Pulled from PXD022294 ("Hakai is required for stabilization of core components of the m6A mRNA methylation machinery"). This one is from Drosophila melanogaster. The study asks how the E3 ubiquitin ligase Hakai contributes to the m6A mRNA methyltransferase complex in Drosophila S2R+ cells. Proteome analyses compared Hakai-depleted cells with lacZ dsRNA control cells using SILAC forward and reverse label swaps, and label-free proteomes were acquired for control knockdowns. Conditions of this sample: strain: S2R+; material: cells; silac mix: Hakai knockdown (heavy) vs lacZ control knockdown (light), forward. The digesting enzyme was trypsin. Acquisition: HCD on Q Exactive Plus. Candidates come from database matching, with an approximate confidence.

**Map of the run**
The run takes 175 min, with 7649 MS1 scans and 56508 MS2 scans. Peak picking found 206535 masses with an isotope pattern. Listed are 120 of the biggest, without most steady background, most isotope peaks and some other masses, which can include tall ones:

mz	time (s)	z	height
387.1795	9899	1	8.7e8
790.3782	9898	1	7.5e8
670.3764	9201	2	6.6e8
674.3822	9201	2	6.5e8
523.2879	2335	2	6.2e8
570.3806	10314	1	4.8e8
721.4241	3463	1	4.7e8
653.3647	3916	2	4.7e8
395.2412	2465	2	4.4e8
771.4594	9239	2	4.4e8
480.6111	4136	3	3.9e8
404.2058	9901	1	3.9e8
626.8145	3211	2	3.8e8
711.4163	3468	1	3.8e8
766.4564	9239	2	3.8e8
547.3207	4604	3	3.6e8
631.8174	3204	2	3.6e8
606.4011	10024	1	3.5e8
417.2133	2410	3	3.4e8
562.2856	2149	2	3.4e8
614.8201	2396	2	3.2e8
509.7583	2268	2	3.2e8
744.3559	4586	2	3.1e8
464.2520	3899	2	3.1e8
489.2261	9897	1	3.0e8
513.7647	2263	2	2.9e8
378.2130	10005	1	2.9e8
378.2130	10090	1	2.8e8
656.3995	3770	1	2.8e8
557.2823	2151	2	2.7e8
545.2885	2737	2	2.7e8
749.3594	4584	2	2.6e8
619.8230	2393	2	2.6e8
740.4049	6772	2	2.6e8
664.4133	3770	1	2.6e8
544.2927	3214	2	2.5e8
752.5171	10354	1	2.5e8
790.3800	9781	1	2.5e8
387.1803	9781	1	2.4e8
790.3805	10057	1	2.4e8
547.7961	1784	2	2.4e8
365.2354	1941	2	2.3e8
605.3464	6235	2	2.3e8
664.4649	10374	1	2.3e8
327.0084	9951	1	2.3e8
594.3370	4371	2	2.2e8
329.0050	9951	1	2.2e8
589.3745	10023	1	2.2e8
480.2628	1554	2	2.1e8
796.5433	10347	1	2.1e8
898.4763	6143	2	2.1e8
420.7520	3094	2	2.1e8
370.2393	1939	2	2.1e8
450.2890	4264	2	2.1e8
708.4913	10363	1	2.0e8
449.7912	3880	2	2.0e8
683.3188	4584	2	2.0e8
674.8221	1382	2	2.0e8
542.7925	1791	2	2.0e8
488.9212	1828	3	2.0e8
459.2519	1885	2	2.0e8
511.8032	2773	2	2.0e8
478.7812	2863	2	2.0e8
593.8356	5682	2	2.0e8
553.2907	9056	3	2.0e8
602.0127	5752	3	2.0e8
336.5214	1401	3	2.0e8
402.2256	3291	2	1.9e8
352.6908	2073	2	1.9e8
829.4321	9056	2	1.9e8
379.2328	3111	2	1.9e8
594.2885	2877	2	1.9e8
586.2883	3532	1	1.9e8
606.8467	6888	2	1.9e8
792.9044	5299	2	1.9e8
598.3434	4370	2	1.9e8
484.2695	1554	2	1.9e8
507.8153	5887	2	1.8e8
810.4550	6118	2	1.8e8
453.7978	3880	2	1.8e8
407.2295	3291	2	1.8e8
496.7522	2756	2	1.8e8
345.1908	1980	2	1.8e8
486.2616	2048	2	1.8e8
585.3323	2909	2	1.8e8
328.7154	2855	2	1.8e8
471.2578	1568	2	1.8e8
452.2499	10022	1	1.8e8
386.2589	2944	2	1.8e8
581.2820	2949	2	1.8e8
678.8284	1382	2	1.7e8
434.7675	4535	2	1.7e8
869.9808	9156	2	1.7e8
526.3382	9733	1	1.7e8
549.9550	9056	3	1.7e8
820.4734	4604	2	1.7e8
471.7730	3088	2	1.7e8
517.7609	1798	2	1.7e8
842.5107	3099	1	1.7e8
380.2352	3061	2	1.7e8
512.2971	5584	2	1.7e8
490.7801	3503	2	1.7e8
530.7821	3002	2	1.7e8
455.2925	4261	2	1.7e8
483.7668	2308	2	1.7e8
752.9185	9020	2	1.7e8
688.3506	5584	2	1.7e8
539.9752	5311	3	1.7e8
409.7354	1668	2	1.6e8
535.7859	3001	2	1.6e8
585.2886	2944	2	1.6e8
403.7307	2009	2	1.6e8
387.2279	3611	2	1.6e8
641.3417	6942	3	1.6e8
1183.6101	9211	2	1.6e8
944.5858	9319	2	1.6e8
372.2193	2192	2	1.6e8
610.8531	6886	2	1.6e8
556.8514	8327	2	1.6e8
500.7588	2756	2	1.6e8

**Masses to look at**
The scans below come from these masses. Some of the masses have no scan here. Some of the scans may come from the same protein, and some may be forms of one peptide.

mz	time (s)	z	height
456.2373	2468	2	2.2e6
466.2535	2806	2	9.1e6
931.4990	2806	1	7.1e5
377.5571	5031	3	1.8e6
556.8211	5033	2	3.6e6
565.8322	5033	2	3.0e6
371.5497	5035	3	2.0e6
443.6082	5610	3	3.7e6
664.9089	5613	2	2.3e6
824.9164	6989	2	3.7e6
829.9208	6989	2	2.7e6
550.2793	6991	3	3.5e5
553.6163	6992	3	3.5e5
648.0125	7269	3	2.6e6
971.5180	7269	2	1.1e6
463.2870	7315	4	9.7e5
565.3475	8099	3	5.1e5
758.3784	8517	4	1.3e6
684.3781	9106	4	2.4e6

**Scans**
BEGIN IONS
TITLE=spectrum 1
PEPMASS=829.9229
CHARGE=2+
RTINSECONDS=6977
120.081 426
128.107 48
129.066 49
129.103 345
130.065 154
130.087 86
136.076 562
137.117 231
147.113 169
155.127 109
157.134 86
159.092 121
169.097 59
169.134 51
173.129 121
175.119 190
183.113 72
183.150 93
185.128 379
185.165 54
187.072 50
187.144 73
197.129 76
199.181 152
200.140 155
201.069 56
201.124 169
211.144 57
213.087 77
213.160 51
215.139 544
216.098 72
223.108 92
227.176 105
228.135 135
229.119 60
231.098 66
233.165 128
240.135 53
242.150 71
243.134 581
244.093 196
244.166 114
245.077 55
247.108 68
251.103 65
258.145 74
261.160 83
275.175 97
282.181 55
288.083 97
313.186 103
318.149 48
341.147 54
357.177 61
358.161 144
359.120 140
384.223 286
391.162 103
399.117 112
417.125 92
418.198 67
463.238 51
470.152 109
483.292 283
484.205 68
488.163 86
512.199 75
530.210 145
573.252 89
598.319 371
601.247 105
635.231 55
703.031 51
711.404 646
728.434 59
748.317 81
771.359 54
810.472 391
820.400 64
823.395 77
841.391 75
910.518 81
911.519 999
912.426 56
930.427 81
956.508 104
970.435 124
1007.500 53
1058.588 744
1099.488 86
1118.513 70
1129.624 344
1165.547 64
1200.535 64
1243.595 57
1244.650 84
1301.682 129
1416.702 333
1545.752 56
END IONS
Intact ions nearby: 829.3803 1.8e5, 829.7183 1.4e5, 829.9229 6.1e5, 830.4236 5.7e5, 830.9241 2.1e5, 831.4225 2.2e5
Peaks accounted for:
- 120.08: immonium F
- 173.13: internal-TV-CO
- 183.11: internal-TV-H2O
- 185.13: y1
- 185.17: internal-VL-CO
- 187.07: internal-DA
- 201.12: internal-TV
- 213.16: internal-VL
- 215.14: a2
- 229.12: internal-LD
- 243.13: b2
- 244.09: internal-GDA
- 245.08: internal-ED
- 288.08: internal-DGD
- 313.19: y2
- 358.16: b3
- 359.12: internal-DGDA
- 384.22: y3
- 391.16: internal-GDAF
- 417.13: internal-EDGD
- 483.29: y4
- 512.20: b5-H2O
- 530.21: b5
- 573.25: a6
- 598.32: y5
- 601.25: b6
- 711.40: y6
- 748.32: b7
- 810.47: y7
- 911.52: y8
- 930.43: b9-H2O
- 1058.59: y9
- 1129.62: y10
- 1244.65: y11
- 1301.68: y12
- 1416.70: y13
- 1545.75: y14
Proposed sequence: IEDGDAFTVLDVAQR[Label:13C(6)15N(4)] (confident)
From: Something about silencing protein 10 (Sas10, Q9I7W5)

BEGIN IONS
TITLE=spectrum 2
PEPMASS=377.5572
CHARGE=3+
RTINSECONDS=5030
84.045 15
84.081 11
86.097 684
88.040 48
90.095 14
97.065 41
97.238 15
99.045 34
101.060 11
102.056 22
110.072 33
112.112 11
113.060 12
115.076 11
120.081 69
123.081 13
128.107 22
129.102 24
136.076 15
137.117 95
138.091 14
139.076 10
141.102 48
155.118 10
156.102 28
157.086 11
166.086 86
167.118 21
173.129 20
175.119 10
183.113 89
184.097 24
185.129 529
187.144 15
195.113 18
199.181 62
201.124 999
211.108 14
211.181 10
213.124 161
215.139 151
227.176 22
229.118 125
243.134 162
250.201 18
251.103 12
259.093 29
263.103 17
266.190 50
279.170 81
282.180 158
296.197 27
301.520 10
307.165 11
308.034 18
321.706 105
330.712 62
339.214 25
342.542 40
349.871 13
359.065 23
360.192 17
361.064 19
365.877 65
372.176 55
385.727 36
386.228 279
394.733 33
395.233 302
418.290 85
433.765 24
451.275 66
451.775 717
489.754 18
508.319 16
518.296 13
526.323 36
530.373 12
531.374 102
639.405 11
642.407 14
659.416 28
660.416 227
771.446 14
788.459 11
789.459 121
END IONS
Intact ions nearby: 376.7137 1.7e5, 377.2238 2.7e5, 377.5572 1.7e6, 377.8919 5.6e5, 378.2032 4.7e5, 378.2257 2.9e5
Peaks accounted for:
- 84.05: immonium E-H2O
- 86.10: immonium L/I
- 88.04: a1
- 102.06: immonium E
- 167.12: y1-H2O
- 185.13: y1
- 199.18: internal-LI-CO
- 201.12: a2
- 211.11: b2-H2O
- 215.14: internal-IE-CO
- 227.18: internal-LI
- 229.12: b2
- 243.13: internal-IE
- 250.20: internal-LK[Label:13C(6)15N(2)]
- 259.09: internal-EE
- 266.19: y4^2+
- 282.18: y2
- 301.52: y7^3+
- 321.71: y5-H2O^2+
- 330.71: y5^2+
- 339.21: y8^3+
- 372.18: internal-IEE
- 386.23: y6-H2O^2+
- 395.23: y6^2+
- 418.29: y3
- 451.78: y7^2+
- 508.32: y8^2+
- 531.37: y4
- 642.41: y5-H2O
- 660.42: y5
- 771.45: y6-H2O
- 789.46: y6
Proposed sequence: DLIEELK[Label:13C(6)15N(2)]PR[Label:13C(6)15N(4)] (confident)
From: Something about silencing protein 10 (Sas10, Q9I7W5)

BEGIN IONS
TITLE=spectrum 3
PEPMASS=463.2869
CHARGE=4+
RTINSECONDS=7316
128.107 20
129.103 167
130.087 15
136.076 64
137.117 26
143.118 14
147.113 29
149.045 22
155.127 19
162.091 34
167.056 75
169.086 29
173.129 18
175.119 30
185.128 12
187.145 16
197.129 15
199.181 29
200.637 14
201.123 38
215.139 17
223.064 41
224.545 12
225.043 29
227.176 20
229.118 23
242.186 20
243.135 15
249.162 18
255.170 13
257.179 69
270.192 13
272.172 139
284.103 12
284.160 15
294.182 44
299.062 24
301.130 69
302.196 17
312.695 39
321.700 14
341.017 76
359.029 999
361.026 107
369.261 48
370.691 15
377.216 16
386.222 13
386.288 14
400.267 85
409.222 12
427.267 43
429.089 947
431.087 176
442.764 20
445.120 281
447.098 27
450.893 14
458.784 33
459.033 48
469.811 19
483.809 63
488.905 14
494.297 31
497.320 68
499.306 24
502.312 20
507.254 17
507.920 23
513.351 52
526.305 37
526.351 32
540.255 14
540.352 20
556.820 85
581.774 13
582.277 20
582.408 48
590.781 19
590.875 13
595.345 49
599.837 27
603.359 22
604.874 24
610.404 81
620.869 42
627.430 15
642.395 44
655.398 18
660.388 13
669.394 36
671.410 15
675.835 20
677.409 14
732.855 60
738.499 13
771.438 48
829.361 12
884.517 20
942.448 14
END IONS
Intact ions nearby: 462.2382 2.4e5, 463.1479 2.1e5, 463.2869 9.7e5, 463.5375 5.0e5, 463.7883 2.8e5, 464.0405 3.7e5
Peaks accounted for:
- 175.12: y1
- 200.64: y3^2+
- 249.16: b4^2+
- 257.18: y4^2+
- 270.19: b2
- 272.17: y2
- 312.70: y5-H2O^2+
- 321.70: y5^2+
- 369.26: b3
- 377.22: y6-H2O^2+
- 386.22: y6^2+
- 400.27: y3
- 427.27: b7^2+
- 442.76: y7^2+
- 458.78: parent-H2O^4+
- 459.03: parent-NH3^4+
- 483.81: b8^2+
- 497.32: b4
- 499.31: y8^2+
- 513.35: y4
- 540.35: b9^2+
- 556.82: y9^2+
- 582.41: a5
- 604.87: b10^2+
- 610.40: b5
- 620.87: y10^2+
- 642.40: y5
- 660.39: b11-H2O^2+
- 669.39: b11^2+
- 677.41: y11^2+
- 738.50: b6
- 771.44: y6
- 884.52: y7
Proposed sequence: RLVQLKDLIEELKPR (confident)
From: Something about silencing protein 10 (Sas10, Q9I7W5)

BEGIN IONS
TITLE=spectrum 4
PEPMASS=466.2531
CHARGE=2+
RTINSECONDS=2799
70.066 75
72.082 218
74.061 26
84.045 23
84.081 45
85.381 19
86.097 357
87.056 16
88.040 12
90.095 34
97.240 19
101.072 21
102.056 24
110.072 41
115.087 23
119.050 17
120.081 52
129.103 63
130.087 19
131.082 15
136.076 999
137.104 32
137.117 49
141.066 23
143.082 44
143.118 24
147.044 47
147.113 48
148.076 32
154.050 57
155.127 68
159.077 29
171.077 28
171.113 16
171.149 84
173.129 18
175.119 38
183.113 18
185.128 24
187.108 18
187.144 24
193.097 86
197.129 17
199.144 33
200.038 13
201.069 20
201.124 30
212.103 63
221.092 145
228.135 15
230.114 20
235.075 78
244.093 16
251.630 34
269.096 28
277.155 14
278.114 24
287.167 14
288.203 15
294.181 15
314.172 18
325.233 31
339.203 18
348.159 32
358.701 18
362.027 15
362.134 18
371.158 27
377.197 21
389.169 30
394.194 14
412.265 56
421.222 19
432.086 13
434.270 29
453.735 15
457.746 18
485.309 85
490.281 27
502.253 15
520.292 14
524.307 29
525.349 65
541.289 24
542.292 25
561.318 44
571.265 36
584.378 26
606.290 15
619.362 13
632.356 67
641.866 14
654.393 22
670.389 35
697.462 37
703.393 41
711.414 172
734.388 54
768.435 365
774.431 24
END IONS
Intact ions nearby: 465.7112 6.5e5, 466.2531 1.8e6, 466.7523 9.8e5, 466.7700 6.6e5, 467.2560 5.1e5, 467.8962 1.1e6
Peaks accounted for:
- 84.05: immonium E-H2O
- 86.10: immonium L/I
- 102.06: immonium E
- 136.08: immonium Y
- 137.12: y1-H2O
- 143.12: internal-GI-CO
- 155.13: y1
- 171.11: internal-GI
- 173.13: internal-LS-CO
- 183.11: internal-LS-H2O
- 193.10: a2
- 201.12: internal-LS
- 221.09: b2
- 244.09: internal-GGE
- 278.11: b3
- 325.23: y3
- 412.27: y4
- 525.35: y5
- 654.39: y6
- 711.41: y7
- 768.44: y8
Proposed sequence: YGGELSGIK[Label:13C(6)15N(2)] (confident)
From: Something about silencing protein 10 (Sas10, Q9I7W5)

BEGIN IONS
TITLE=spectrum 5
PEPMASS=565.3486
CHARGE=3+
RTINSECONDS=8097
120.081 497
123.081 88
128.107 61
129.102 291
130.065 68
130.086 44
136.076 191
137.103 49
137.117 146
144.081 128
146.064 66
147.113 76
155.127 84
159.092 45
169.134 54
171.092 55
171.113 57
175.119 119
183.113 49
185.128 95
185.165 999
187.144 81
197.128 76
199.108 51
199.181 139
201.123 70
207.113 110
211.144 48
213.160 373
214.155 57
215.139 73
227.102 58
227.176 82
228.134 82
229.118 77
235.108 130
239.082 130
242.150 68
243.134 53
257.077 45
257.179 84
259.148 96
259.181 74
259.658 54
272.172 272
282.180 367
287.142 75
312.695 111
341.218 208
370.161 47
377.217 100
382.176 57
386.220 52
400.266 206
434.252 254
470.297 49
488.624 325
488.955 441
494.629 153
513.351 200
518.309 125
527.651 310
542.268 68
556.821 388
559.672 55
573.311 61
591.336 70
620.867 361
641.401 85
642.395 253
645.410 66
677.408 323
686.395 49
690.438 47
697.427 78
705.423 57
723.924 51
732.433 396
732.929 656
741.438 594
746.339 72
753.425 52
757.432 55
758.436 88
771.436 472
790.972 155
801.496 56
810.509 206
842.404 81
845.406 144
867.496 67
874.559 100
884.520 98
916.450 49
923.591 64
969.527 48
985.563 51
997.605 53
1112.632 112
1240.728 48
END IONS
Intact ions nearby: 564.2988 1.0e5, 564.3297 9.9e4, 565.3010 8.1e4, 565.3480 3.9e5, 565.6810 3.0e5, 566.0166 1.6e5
Against scan 3, this peptide measures about 156.09 Da lighter. Shared peaks include scan 3's y4^2+, y5, y6, y6^2+, y7, y9^2+, y10^2+ and y11^2+. Shifted by that mass: scan 3's b3 to 213.16 (b2 here), b4 to 341.22 (b3 here).
Peaks accounted for:
- 175.12: y1
- 185.17: a2
- 199.18: internal-LI-CO
- 201.12: internal-DL-CO
- 213.16: b2
- 214.16: internal-QL-CO
- 215.14: internal-IE-CO
- 227.18: internal-LI
- 228.13: internal-VQ
- 229.12: internal-DL
- 242.15: internal-QL
- 243.13: internal-IE
- 257.18: y4^2+
- 272.17: y2
- 312.70: y5-H2O^2+
- 341.22: b3
- 377.22: y6-H2O^2+
- 386.22: y6^2+
- 400.27: y3
- 434.25: y7-NH3^2+
- 470.30: internal-LKDL
- 494.63: y12^3+
- 513.35: y4
- 518.31: b9-NH3^2+
- 527.65: y13^3+
- 556.82: y9^2+
- 559.67: parent-NH3^3+
- 620.87: y10^2+
- 642.40: y5
- 677.41: y11^2+
- 697.43: b6
- 732.43: y12-H2O^2+
- 732.93: y12-NH3^2+
- 741.44: y12^2+
- 753.43: y6-H2O
- 771.44: y6
- 790.97: y13^2+
- 810.51: b7
- 867.50: y7-NH3
- 884.52: y7
- 923.59: b8
- 997.61: y8
- 1112.63: y9
- 1240.73: y10
Proposed sequence: LVQLKDLIEELKPR (confident)
From: Something about silencing protein 10 (Sas10, Q9I7W5)

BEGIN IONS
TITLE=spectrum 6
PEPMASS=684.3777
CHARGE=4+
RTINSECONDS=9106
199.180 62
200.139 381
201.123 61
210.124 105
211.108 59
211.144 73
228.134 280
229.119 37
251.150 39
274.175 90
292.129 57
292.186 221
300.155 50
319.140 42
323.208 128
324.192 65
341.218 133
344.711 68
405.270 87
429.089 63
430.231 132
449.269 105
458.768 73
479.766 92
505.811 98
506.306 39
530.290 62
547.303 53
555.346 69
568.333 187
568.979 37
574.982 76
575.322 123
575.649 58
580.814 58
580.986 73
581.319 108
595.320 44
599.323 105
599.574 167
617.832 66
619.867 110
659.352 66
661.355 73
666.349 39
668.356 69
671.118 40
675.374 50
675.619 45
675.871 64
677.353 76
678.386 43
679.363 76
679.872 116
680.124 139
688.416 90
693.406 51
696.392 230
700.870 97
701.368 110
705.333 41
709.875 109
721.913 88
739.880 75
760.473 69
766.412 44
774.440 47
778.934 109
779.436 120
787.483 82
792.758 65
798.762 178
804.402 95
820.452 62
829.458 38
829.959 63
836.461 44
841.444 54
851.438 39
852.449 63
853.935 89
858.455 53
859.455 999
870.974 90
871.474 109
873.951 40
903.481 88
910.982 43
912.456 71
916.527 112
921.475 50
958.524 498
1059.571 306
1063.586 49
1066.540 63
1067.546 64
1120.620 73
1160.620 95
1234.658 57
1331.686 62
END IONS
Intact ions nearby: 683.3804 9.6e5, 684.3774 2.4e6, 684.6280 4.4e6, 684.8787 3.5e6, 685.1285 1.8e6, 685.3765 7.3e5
Peaks accounted for: nothing assigned
Proposed sequence: not identified

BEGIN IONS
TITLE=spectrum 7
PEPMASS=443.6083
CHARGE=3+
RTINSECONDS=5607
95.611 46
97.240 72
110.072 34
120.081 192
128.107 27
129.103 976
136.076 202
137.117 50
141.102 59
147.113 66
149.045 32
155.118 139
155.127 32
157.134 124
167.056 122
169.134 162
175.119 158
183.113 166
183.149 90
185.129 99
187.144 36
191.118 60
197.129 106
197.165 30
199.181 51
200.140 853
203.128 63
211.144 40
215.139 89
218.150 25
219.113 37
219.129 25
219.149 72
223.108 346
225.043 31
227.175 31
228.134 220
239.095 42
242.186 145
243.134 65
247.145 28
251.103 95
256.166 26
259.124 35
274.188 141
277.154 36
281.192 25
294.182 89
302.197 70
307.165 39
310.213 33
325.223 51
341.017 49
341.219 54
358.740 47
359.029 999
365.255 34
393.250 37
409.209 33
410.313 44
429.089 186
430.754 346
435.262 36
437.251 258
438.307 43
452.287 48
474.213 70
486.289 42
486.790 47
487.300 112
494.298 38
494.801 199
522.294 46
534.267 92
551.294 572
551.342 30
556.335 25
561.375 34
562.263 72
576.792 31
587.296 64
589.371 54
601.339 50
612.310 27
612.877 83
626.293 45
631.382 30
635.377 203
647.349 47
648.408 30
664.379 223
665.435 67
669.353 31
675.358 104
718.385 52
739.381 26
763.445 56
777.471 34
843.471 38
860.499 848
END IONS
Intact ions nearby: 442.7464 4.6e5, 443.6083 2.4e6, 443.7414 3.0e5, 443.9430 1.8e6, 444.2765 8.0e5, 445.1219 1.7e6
Peaks accounted for:
- 136.08: immonium Y
- 175.12: y1
- 200.14: a2
- 219.13: y3^2+
- 228.13: b2
- 274.19: y2
- 310.21: internal-PVL
- 325.22: internal-KPV
- 341.22: b3
- 430.75: y7^2+
- 437.25: y3
- 438.31: internal-LKPV
- 452.29: b4-NH3
- 486.29: y8-NH3^2+
- 486.79: y8-NH3^2+ iso1
- 494.80: y8^2+
- 534.27: y4-NH3
- 551.29: y4
- 551.34: y9^2+
- 647.35: y5-NH3
- 648.41: b6-NH3
- 664.38: y5
- 665.44: b6
- 763.45: y6
- 843.47: y7-NH3
- 860.50: y7
Proposed sequence: NLLKPVLNYVR (confident)
From: Something about silencing protein 10 (Sas10, Q9I7W5)

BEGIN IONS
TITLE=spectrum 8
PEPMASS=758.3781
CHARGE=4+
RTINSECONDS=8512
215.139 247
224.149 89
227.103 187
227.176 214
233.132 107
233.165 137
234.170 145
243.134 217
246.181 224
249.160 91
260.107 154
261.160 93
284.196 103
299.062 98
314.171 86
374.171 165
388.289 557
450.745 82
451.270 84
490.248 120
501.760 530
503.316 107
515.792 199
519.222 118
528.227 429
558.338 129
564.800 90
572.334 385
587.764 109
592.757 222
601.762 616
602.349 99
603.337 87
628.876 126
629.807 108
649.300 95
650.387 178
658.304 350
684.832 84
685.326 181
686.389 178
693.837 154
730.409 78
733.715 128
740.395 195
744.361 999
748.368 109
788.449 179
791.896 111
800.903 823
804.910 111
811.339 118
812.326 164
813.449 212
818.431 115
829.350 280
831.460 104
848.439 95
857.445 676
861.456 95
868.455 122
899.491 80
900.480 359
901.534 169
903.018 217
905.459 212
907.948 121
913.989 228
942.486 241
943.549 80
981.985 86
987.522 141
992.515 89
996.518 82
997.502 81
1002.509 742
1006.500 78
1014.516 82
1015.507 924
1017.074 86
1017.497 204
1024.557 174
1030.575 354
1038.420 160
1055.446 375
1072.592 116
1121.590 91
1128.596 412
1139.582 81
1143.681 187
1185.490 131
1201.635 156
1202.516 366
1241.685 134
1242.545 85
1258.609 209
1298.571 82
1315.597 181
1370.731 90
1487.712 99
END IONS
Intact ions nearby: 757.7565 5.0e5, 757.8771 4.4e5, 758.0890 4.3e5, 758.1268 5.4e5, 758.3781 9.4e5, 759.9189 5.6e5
Peaks accounted for:
- 215.14: internal-LT
- 227.10: internal-PE
- 227.18: internal-II
- 233.17: internal-FI-CO
- 246.18: y2
- 261.16: internal-FI
- 374.17: internal-PEF
- 490.25: y4
- 519.22: b9-H2O^2+
- 528.23: b9^2+
- 592.76: b10-H2O^2+
- 601.76: b10^2+
- 603.34: y5
- 629.81: y10^2+
- 649.30: b11-H2O^2+
- 658.30: b11^2+
- 684.83: y11-H2O^2+
- 685.33: y11-NH3^2+
- 693.84: y11^2+
- 740.40: y6
- 744.36: y12^2+
- 791.90: y13-H2O^2+
- 800.90: y13^2+
- 811.34: b7-H2O
- 812.33: b7-NH3
- 829.35: b7
- 848.44: y14-H2O^2+
- 857.45: y14^2+
- 868.46: y7
- 913.99: y15^2+
- 987.52: y16^2+
- 996.52: y8
- 1038.42: b9-NH3
- 1055.45: b9
- 1185.49: b10-NH3
- 1202.52: b10
- 1258.61: y10
- 1298.57: b11-NH3
- 1315.60: b11
- 1487.71: y12
Proposed sequence: QLM[Oxidation]HSESPEFIILTQDFQQHLDEVK via the M+2 peak (confident)
From: Something about silencing protein 10 (Sas10, Q9I7W5)

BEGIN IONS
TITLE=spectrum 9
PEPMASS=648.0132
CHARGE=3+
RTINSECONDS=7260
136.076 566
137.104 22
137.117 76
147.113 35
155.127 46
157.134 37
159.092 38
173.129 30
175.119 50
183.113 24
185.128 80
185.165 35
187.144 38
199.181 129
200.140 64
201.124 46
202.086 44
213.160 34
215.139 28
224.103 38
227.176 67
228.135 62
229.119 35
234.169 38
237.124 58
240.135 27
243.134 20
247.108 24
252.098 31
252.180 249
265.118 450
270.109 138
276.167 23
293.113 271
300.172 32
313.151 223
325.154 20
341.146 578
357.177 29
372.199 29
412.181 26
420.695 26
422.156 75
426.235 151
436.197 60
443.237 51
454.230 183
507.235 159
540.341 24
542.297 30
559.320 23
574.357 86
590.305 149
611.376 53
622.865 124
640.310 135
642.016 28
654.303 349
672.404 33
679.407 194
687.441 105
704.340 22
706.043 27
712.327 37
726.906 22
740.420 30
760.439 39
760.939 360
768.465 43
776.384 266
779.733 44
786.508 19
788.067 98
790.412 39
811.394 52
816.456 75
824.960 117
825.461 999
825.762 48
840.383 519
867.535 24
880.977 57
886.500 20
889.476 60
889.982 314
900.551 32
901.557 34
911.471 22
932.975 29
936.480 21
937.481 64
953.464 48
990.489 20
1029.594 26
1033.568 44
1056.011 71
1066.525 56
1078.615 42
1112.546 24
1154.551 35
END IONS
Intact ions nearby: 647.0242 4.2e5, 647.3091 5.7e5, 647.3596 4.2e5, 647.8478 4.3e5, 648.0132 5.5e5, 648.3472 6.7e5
Peaks accounted for:
- 136.08: immonium Y
- 185.13: y1
- 265.12: a2
- 293.11: b2
- 422.16: b3
- 540.34: y4
- 611.38: y5
- 622.87: y10^2+
- 679.41: y11^2+
- 740.42: y6
- 760.94: y12^2+
- 816.46: y13-H2O^2+
- 825.46: y13^2+
- 880.98: y14-H2O^2+
- 889.98: y14^2+
- 1078.62: y9
Proposed sequence: YEEYIR[Label:13C(6)15N(4)]PQLEALLER[Label:13C(6)15N(4)] (confident)
From: Something about silencing protein 10 (Sas10, Q9I7W5)

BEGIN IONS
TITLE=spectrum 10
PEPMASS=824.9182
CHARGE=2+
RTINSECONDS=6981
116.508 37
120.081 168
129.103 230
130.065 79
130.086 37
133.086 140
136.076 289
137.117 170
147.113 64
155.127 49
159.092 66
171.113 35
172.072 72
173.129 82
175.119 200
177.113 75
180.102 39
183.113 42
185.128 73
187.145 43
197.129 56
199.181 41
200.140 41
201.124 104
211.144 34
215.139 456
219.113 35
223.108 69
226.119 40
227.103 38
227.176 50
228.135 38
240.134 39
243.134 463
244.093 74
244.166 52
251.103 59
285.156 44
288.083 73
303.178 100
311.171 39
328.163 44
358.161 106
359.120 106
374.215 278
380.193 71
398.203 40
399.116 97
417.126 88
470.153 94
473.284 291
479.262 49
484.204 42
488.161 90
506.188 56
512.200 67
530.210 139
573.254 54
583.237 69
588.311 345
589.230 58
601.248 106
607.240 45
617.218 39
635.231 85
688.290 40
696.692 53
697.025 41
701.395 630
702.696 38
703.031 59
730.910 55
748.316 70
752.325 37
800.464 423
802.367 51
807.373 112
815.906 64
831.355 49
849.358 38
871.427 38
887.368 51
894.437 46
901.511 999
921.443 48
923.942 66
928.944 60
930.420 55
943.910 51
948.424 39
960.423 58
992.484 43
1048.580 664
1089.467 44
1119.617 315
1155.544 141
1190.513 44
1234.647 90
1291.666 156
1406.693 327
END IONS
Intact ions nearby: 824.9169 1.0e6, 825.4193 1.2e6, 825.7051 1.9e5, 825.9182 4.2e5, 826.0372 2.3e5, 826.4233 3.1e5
Against scan 1, the neutral mass is about 10.01 Da lighter. The peaks in common include scan 1's b2, b3, b5, b6 and b7. Moved by the same mass: scan 1's y1 to 175.12, y2 to 303.18, y3 to 374.22, y4 to 473.28, y5 to 588.31.
Peaks accounted for:
- 120.08: immonium F
- 171.11: internal-VA
- 173.13: internal-TV-CO
- 175.12: y1
- 183.11: internal-TV-H2O
- 201.12: internal-TV
- 215.14: a2
- 219.11: internal-AF
- 243.13: b2
- 244.09: internal-GDA
- 288.08: internal-DGD
- 303.18: y2
- 358.16: b3
- 359.12: internal-DGDA
- 374.22: y3
- 417.13: internal-EDGD
- 473.28: y4
- 512.20: b5-H2O
- 530.21: b5
- 573.25: a6
- 583.24: b6-H2O
- 588.31: y5
- 601.25: b6
- 701.40: y6
- 748.32: b7
- 800.46: y7
- 815.91: parent-H2O^2+
- 831.36: b8-H2O
- 849.36: b8
- 901.51: y8
- 930.42: b9-H2O
- 948.42: b9
- 1048.58: y9
- 1119.62: y10
- 1234.65: y11
- 1291.67: y12
- 1406.69: y13
Proposed sequence: IEDGDAFTVLDVAQR (confident)
From: Something about silencing protein 10 (Sas10, Q9I7W5)

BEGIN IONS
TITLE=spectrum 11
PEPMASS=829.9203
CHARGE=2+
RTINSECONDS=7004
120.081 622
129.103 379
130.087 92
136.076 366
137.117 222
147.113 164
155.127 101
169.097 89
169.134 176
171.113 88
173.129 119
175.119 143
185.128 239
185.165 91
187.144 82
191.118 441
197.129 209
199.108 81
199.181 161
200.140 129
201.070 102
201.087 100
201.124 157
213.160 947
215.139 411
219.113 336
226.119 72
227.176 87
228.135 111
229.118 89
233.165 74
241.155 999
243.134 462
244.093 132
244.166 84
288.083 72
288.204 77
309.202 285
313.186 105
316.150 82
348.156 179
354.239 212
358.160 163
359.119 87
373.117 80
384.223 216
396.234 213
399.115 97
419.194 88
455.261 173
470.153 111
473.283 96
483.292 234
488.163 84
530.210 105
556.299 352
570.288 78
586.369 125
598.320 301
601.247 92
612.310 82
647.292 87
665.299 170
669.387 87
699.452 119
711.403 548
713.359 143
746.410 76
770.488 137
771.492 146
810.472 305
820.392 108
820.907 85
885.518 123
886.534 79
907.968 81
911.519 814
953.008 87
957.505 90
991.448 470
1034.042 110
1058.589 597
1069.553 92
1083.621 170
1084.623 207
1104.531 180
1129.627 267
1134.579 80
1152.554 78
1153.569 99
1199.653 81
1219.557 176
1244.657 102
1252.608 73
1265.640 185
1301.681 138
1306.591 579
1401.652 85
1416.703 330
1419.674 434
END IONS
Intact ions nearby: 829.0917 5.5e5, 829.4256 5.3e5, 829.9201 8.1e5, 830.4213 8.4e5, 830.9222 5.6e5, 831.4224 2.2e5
Same precursor as scan 1 and at about the same time. Recurring here: scan 1's y6, y7, y8, y9, y10, y11, y12 and y13.
Peaks accounted for:
- 120.08: immonium F
- 185.13: y1
- 215.14: a2
- 243.13: b2
- 244.09: internal-GDA
- 288.08: internal-DGD
- 313.19: y2
- 358.16: b3
- 359.12: internal-DGDA
- 384.22: y3
- 483.29: y4
- 530.21: b5
- 598.32: y5
- 601.25: b6
- 711.40: y6
- 810.47: y7
- 820.91: parent-H2O^2+
- 911.52: y8
- 1058.59: y9
- 1129.63: y10
- 1244.66: y11
- 1301.68: y12
- 1416.70: y13
Proposed sequence: IEDGDAFTVLDVAQR[Label:13C(6)15N(4)] (confident)
From: Something about silencing protein 10 (Sas10, Q9I7W5)

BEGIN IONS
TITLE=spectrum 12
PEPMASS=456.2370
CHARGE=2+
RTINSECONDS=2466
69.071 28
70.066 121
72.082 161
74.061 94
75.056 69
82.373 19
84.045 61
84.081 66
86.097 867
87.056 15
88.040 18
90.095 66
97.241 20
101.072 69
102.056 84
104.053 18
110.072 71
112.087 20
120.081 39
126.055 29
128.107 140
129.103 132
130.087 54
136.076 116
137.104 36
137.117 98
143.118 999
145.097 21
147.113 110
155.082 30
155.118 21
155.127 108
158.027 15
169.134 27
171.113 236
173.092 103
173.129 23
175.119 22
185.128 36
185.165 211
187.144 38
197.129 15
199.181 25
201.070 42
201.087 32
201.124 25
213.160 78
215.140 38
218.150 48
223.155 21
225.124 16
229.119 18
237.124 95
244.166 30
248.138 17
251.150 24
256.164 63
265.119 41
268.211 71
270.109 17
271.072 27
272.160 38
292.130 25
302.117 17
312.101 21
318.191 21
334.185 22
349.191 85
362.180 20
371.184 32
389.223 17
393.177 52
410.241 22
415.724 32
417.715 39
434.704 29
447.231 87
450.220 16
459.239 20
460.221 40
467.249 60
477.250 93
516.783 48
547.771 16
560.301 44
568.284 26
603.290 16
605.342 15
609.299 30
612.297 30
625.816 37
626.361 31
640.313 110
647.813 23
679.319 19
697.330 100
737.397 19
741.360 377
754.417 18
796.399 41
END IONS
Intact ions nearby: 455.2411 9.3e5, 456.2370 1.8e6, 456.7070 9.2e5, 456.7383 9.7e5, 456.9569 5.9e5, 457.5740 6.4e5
Peaks accounted for:
- 74.06: immonium T
- 84.05: immonium Q-NH3
- 84.08: immonium K-NH3
- 86.10: immonium L/I
- 101.07: immonium Q
- 104.05: immonium M
- 129.10: y1-H2O
- 130.09: y1-NH3
- 136.08: immonium Y
- 143.12: a2
- 147.11: y1
- 171.11: b2
- 187.14: internal-IT-CO
- 197.13: internal-IT-H2O
- 201.12: y2-NH3
- 215.14: internal-IT
- 218.15: y2
- 237.12: internal-TY-CO
- 244.17: a3
- 265.12: internal-TY
- 272.16: b3
- 292.13: internal-YQ
- 349.19: y3
- 362.18: y6-H2O^2+
- 371.18: y6^2+
- 393.18: internal-TYQ
- 447.23: parent-H2O^2+
- 459.24: y4-H2O
- 460.22: y4-NH3
- 477.25: y4
- 640.31: y5
- 741.36: y6
Proposed sequence: GITYQMAK (confident)
From: Something about silencing protein 10 (Sas10, Q9I7W5)

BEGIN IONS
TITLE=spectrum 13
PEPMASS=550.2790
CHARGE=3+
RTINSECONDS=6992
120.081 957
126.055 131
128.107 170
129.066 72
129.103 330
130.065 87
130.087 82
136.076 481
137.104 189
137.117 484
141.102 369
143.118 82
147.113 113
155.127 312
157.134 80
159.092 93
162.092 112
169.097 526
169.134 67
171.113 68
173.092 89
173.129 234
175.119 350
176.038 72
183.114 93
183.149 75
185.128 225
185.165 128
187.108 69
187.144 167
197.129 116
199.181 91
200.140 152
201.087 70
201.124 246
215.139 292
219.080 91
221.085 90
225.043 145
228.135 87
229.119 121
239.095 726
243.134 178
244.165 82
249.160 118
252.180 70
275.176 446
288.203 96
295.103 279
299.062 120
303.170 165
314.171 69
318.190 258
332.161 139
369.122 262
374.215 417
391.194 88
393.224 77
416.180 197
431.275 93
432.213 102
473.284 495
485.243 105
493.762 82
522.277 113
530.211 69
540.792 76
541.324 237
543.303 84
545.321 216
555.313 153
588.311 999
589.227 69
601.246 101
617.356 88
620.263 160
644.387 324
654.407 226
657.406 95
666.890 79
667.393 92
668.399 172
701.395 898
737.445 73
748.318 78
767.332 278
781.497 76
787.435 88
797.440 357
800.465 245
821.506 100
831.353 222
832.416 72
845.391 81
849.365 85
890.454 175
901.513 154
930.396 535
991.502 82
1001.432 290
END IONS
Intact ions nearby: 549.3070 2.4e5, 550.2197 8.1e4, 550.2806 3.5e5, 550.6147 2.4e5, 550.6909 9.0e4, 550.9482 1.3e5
The same neutral mass as scan 10, in a different charge state and at about the same time. Shared peaks include that scan's b8, y1, y3, y4, y5, y6, y7 and y8.
Peaks accounted for:
- 120.08: immonium F
- 175.12: y1
- 215.14: a2
- 243.13: b2
- 374.22: y3
- 473.28: y4
- 530.21: b5
- 588.31: y5
- 601.25: b6
- 701.40: y6
- 748.32: b7
- 800.47: y7
- 831.35: b8-H2O
- 849.37: b8
- 901.51: y8
Proposed sequence: IEDGDAFTVLDVAQR (confident)
From: Something about silencing protein 10 (Sas10, Q9I7W5)

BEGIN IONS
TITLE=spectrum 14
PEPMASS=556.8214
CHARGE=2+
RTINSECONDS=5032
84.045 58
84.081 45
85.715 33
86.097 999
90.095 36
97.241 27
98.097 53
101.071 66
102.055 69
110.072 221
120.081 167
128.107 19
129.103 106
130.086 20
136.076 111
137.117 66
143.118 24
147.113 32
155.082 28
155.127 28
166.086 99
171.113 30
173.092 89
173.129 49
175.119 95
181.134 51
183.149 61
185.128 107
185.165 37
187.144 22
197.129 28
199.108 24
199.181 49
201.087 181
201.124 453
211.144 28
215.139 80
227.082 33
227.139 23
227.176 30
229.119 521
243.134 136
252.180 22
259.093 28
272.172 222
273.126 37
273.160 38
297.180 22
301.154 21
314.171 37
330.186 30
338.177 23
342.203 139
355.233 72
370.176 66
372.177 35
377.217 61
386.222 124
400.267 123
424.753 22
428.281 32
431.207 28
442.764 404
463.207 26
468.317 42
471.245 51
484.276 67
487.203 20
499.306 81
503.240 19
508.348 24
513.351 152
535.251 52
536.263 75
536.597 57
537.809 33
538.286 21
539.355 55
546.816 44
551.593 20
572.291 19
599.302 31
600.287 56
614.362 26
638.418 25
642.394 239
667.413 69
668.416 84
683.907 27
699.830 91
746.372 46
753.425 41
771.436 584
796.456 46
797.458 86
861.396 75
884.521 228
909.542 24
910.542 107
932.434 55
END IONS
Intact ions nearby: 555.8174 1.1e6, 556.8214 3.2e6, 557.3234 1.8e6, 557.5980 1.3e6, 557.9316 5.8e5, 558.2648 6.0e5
Compared with scan 5, this peptide measures about 581.40 Da lighter. The peaks in common include scan 5's y1, y2, y3, y4, y5, y6, y6^2+ and y7. Shifted by that mass: scan 5's b7 to 229.12 (b2 here), b8 to 342.20 (b3 here).
Peaks accounted for:
- 84.05: immonium E-H2O
- 84.08: immonium K-NH3
- 86.10: immonium L/I
- 102.06: immonium E
- 175.12: y1
- 199.18: internal-LI-CO
- 201.12: a2
- 215.14: internal-IE-CO
- 227.18: internal-LI
- 229.12: b2
- 243.13: internal-IE
- 259.09: internal-EE
- 272.17: y2
- 342.20: b3
- 372.18: internal-IEE
- 377.22: y6-H2O^2+
- 386.22: y6^2+
- 400.27: y3
- 442.76: y7^2+
- 471.25: b4
- 499.31: y8^2+
- 513.35: y4
- 572.29: a5
- 600.29: b5
- 642.39: y5
- 753.43: y6-H2O
- 771.44: y6
- 884.52: y7
Proposed sequence: DLIEELKPR (confident)
From: Something about silencing protein 10 (Sas10, Q9I7W5)

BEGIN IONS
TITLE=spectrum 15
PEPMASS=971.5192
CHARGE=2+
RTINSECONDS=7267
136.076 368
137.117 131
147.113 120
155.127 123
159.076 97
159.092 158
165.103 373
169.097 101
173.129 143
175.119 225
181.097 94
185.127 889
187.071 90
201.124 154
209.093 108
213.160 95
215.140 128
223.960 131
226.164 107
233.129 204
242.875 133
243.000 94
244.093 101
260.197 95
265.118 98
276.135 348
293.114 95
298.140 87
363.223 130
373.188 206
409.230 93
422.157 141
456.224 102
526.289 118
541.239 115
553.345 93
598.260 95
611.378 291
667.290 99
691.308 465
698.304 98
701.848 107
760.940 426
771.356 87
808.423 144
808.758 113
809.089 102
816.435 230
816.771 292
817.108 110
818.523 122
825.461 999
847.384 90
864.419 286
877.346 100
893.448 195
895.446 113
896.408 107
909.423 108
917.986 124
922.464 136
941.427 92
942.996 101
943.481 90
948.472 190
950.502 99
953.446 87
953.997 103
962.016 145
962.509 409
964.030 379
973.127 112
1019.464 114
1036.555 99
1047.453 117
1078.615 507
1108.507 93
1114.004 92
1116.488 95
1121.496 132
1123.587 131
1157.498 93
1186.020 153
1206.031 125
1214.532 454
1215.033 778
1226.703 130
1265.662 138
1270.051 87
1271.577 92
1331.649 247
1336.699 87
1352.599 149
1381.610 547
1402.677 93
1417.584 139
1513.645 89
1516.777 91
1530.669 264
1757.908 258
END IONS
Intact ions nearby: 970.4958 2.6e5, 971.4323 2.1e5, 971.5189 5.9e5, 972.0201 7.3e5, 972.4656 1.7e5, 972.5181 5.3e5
Same neutral mass as scan 9, at another charge and at about the same time. Shared peaks include that scan's b2, b3, y1, y5, y9, y12^2+ and y13^2+.
Peaks accounted for:
- 136.08: immonium Y
- 185.13: y1
- 265.12: a2
- 293.11: b2
- 422.16: b3
- 611.38: y5
- 698.30: b5
- 701.85: b11^2+
- 760.94: y12^2+
- 825.46: y13^2+
- 847.38: b6-NH3
- 864.42: b6
- 962.51: parent-H2O^2+
- 1078.62: y9
- 1226.70: y10-H2O
- 1331.65: b10
- 1402.68: b11
- 1757.91: b14
Proposed sequence: YEEYIR[Label:13C(6)15N(4)]PQLEALLER[Label:13C(6)15N(4)] (confident)
From: Something about silencing protein 10 (Sas10, Q9I7W5)

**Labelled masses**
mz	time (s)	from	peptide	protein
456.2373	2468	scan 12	GITYQMAK	Sas10
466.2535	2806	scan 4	YGGELSGIK[Label:13C(6)15N(2)]	Sas10
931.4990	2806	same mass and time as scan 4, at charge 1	YGGELSGIK[Label:13C(6)15N(2)]	Sas10
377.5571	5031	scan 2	DLIEELK[Label:13C(6)15N(2)]PR[Label:13C(6)15N(4)]	Sas10
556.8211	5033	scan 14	DLIEELKPR	Sas10
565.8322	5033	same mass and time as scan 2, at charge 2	DLIEELK[Label:13C(6)15N(2)]PR[Label:13C(6)15N(4)]	Sas10
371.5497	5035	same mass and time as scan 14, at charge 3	DLIEELKPR	Sas10
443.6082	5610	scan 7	NLLKPVLNYVR	Sas10
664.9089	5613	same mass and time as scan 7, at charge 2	NLLKPVLNYVR	Sas10
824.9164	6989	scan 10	IEDGDAFTVLDVAQR	Sas10
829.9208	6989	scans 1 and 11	IEDGDAFTVLDVAQR[Label:13C(6)15N(4)]	Sas10
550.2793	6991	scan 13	IEDGDAFTVLDVAQR	Sas10
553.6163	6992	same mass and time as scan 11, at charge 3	IEDGDAFTVLDVAQR[Label:13C(6)15N(4)]	Sas10
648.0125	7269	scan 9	YEEYIR[Label:13C(6)15N(4)]PQLEALLER[Label:13C(6)15N(4)]	Sas10
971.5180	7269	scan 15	YEEYIR[Label:13C(6)15N(4)]PQLEALLER[Label:13C(6)15N(4)]	Sas10
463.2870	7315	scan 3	RLVQLKDLIEELKPR	Sas10
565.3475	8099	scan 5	LVQLKDLIEELKPR	Sas10
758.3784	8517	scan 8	QLM[Oxidation]HSESPEFIILTQDFQQHLDEVK via the M+2 peak	Sas10
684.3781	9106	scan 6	unknown	-

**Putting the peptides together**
- Scans 1, 2, 3, 4, 5, 7, 8, 9, 10, 11, 12, 13, 14 and 15: 9 peptides of Something about silencing protein 10 (Sas10, Q9I7W5). These scans cover residues 177-212, 260-304, 358-365 and 409-417 of its 428 residues.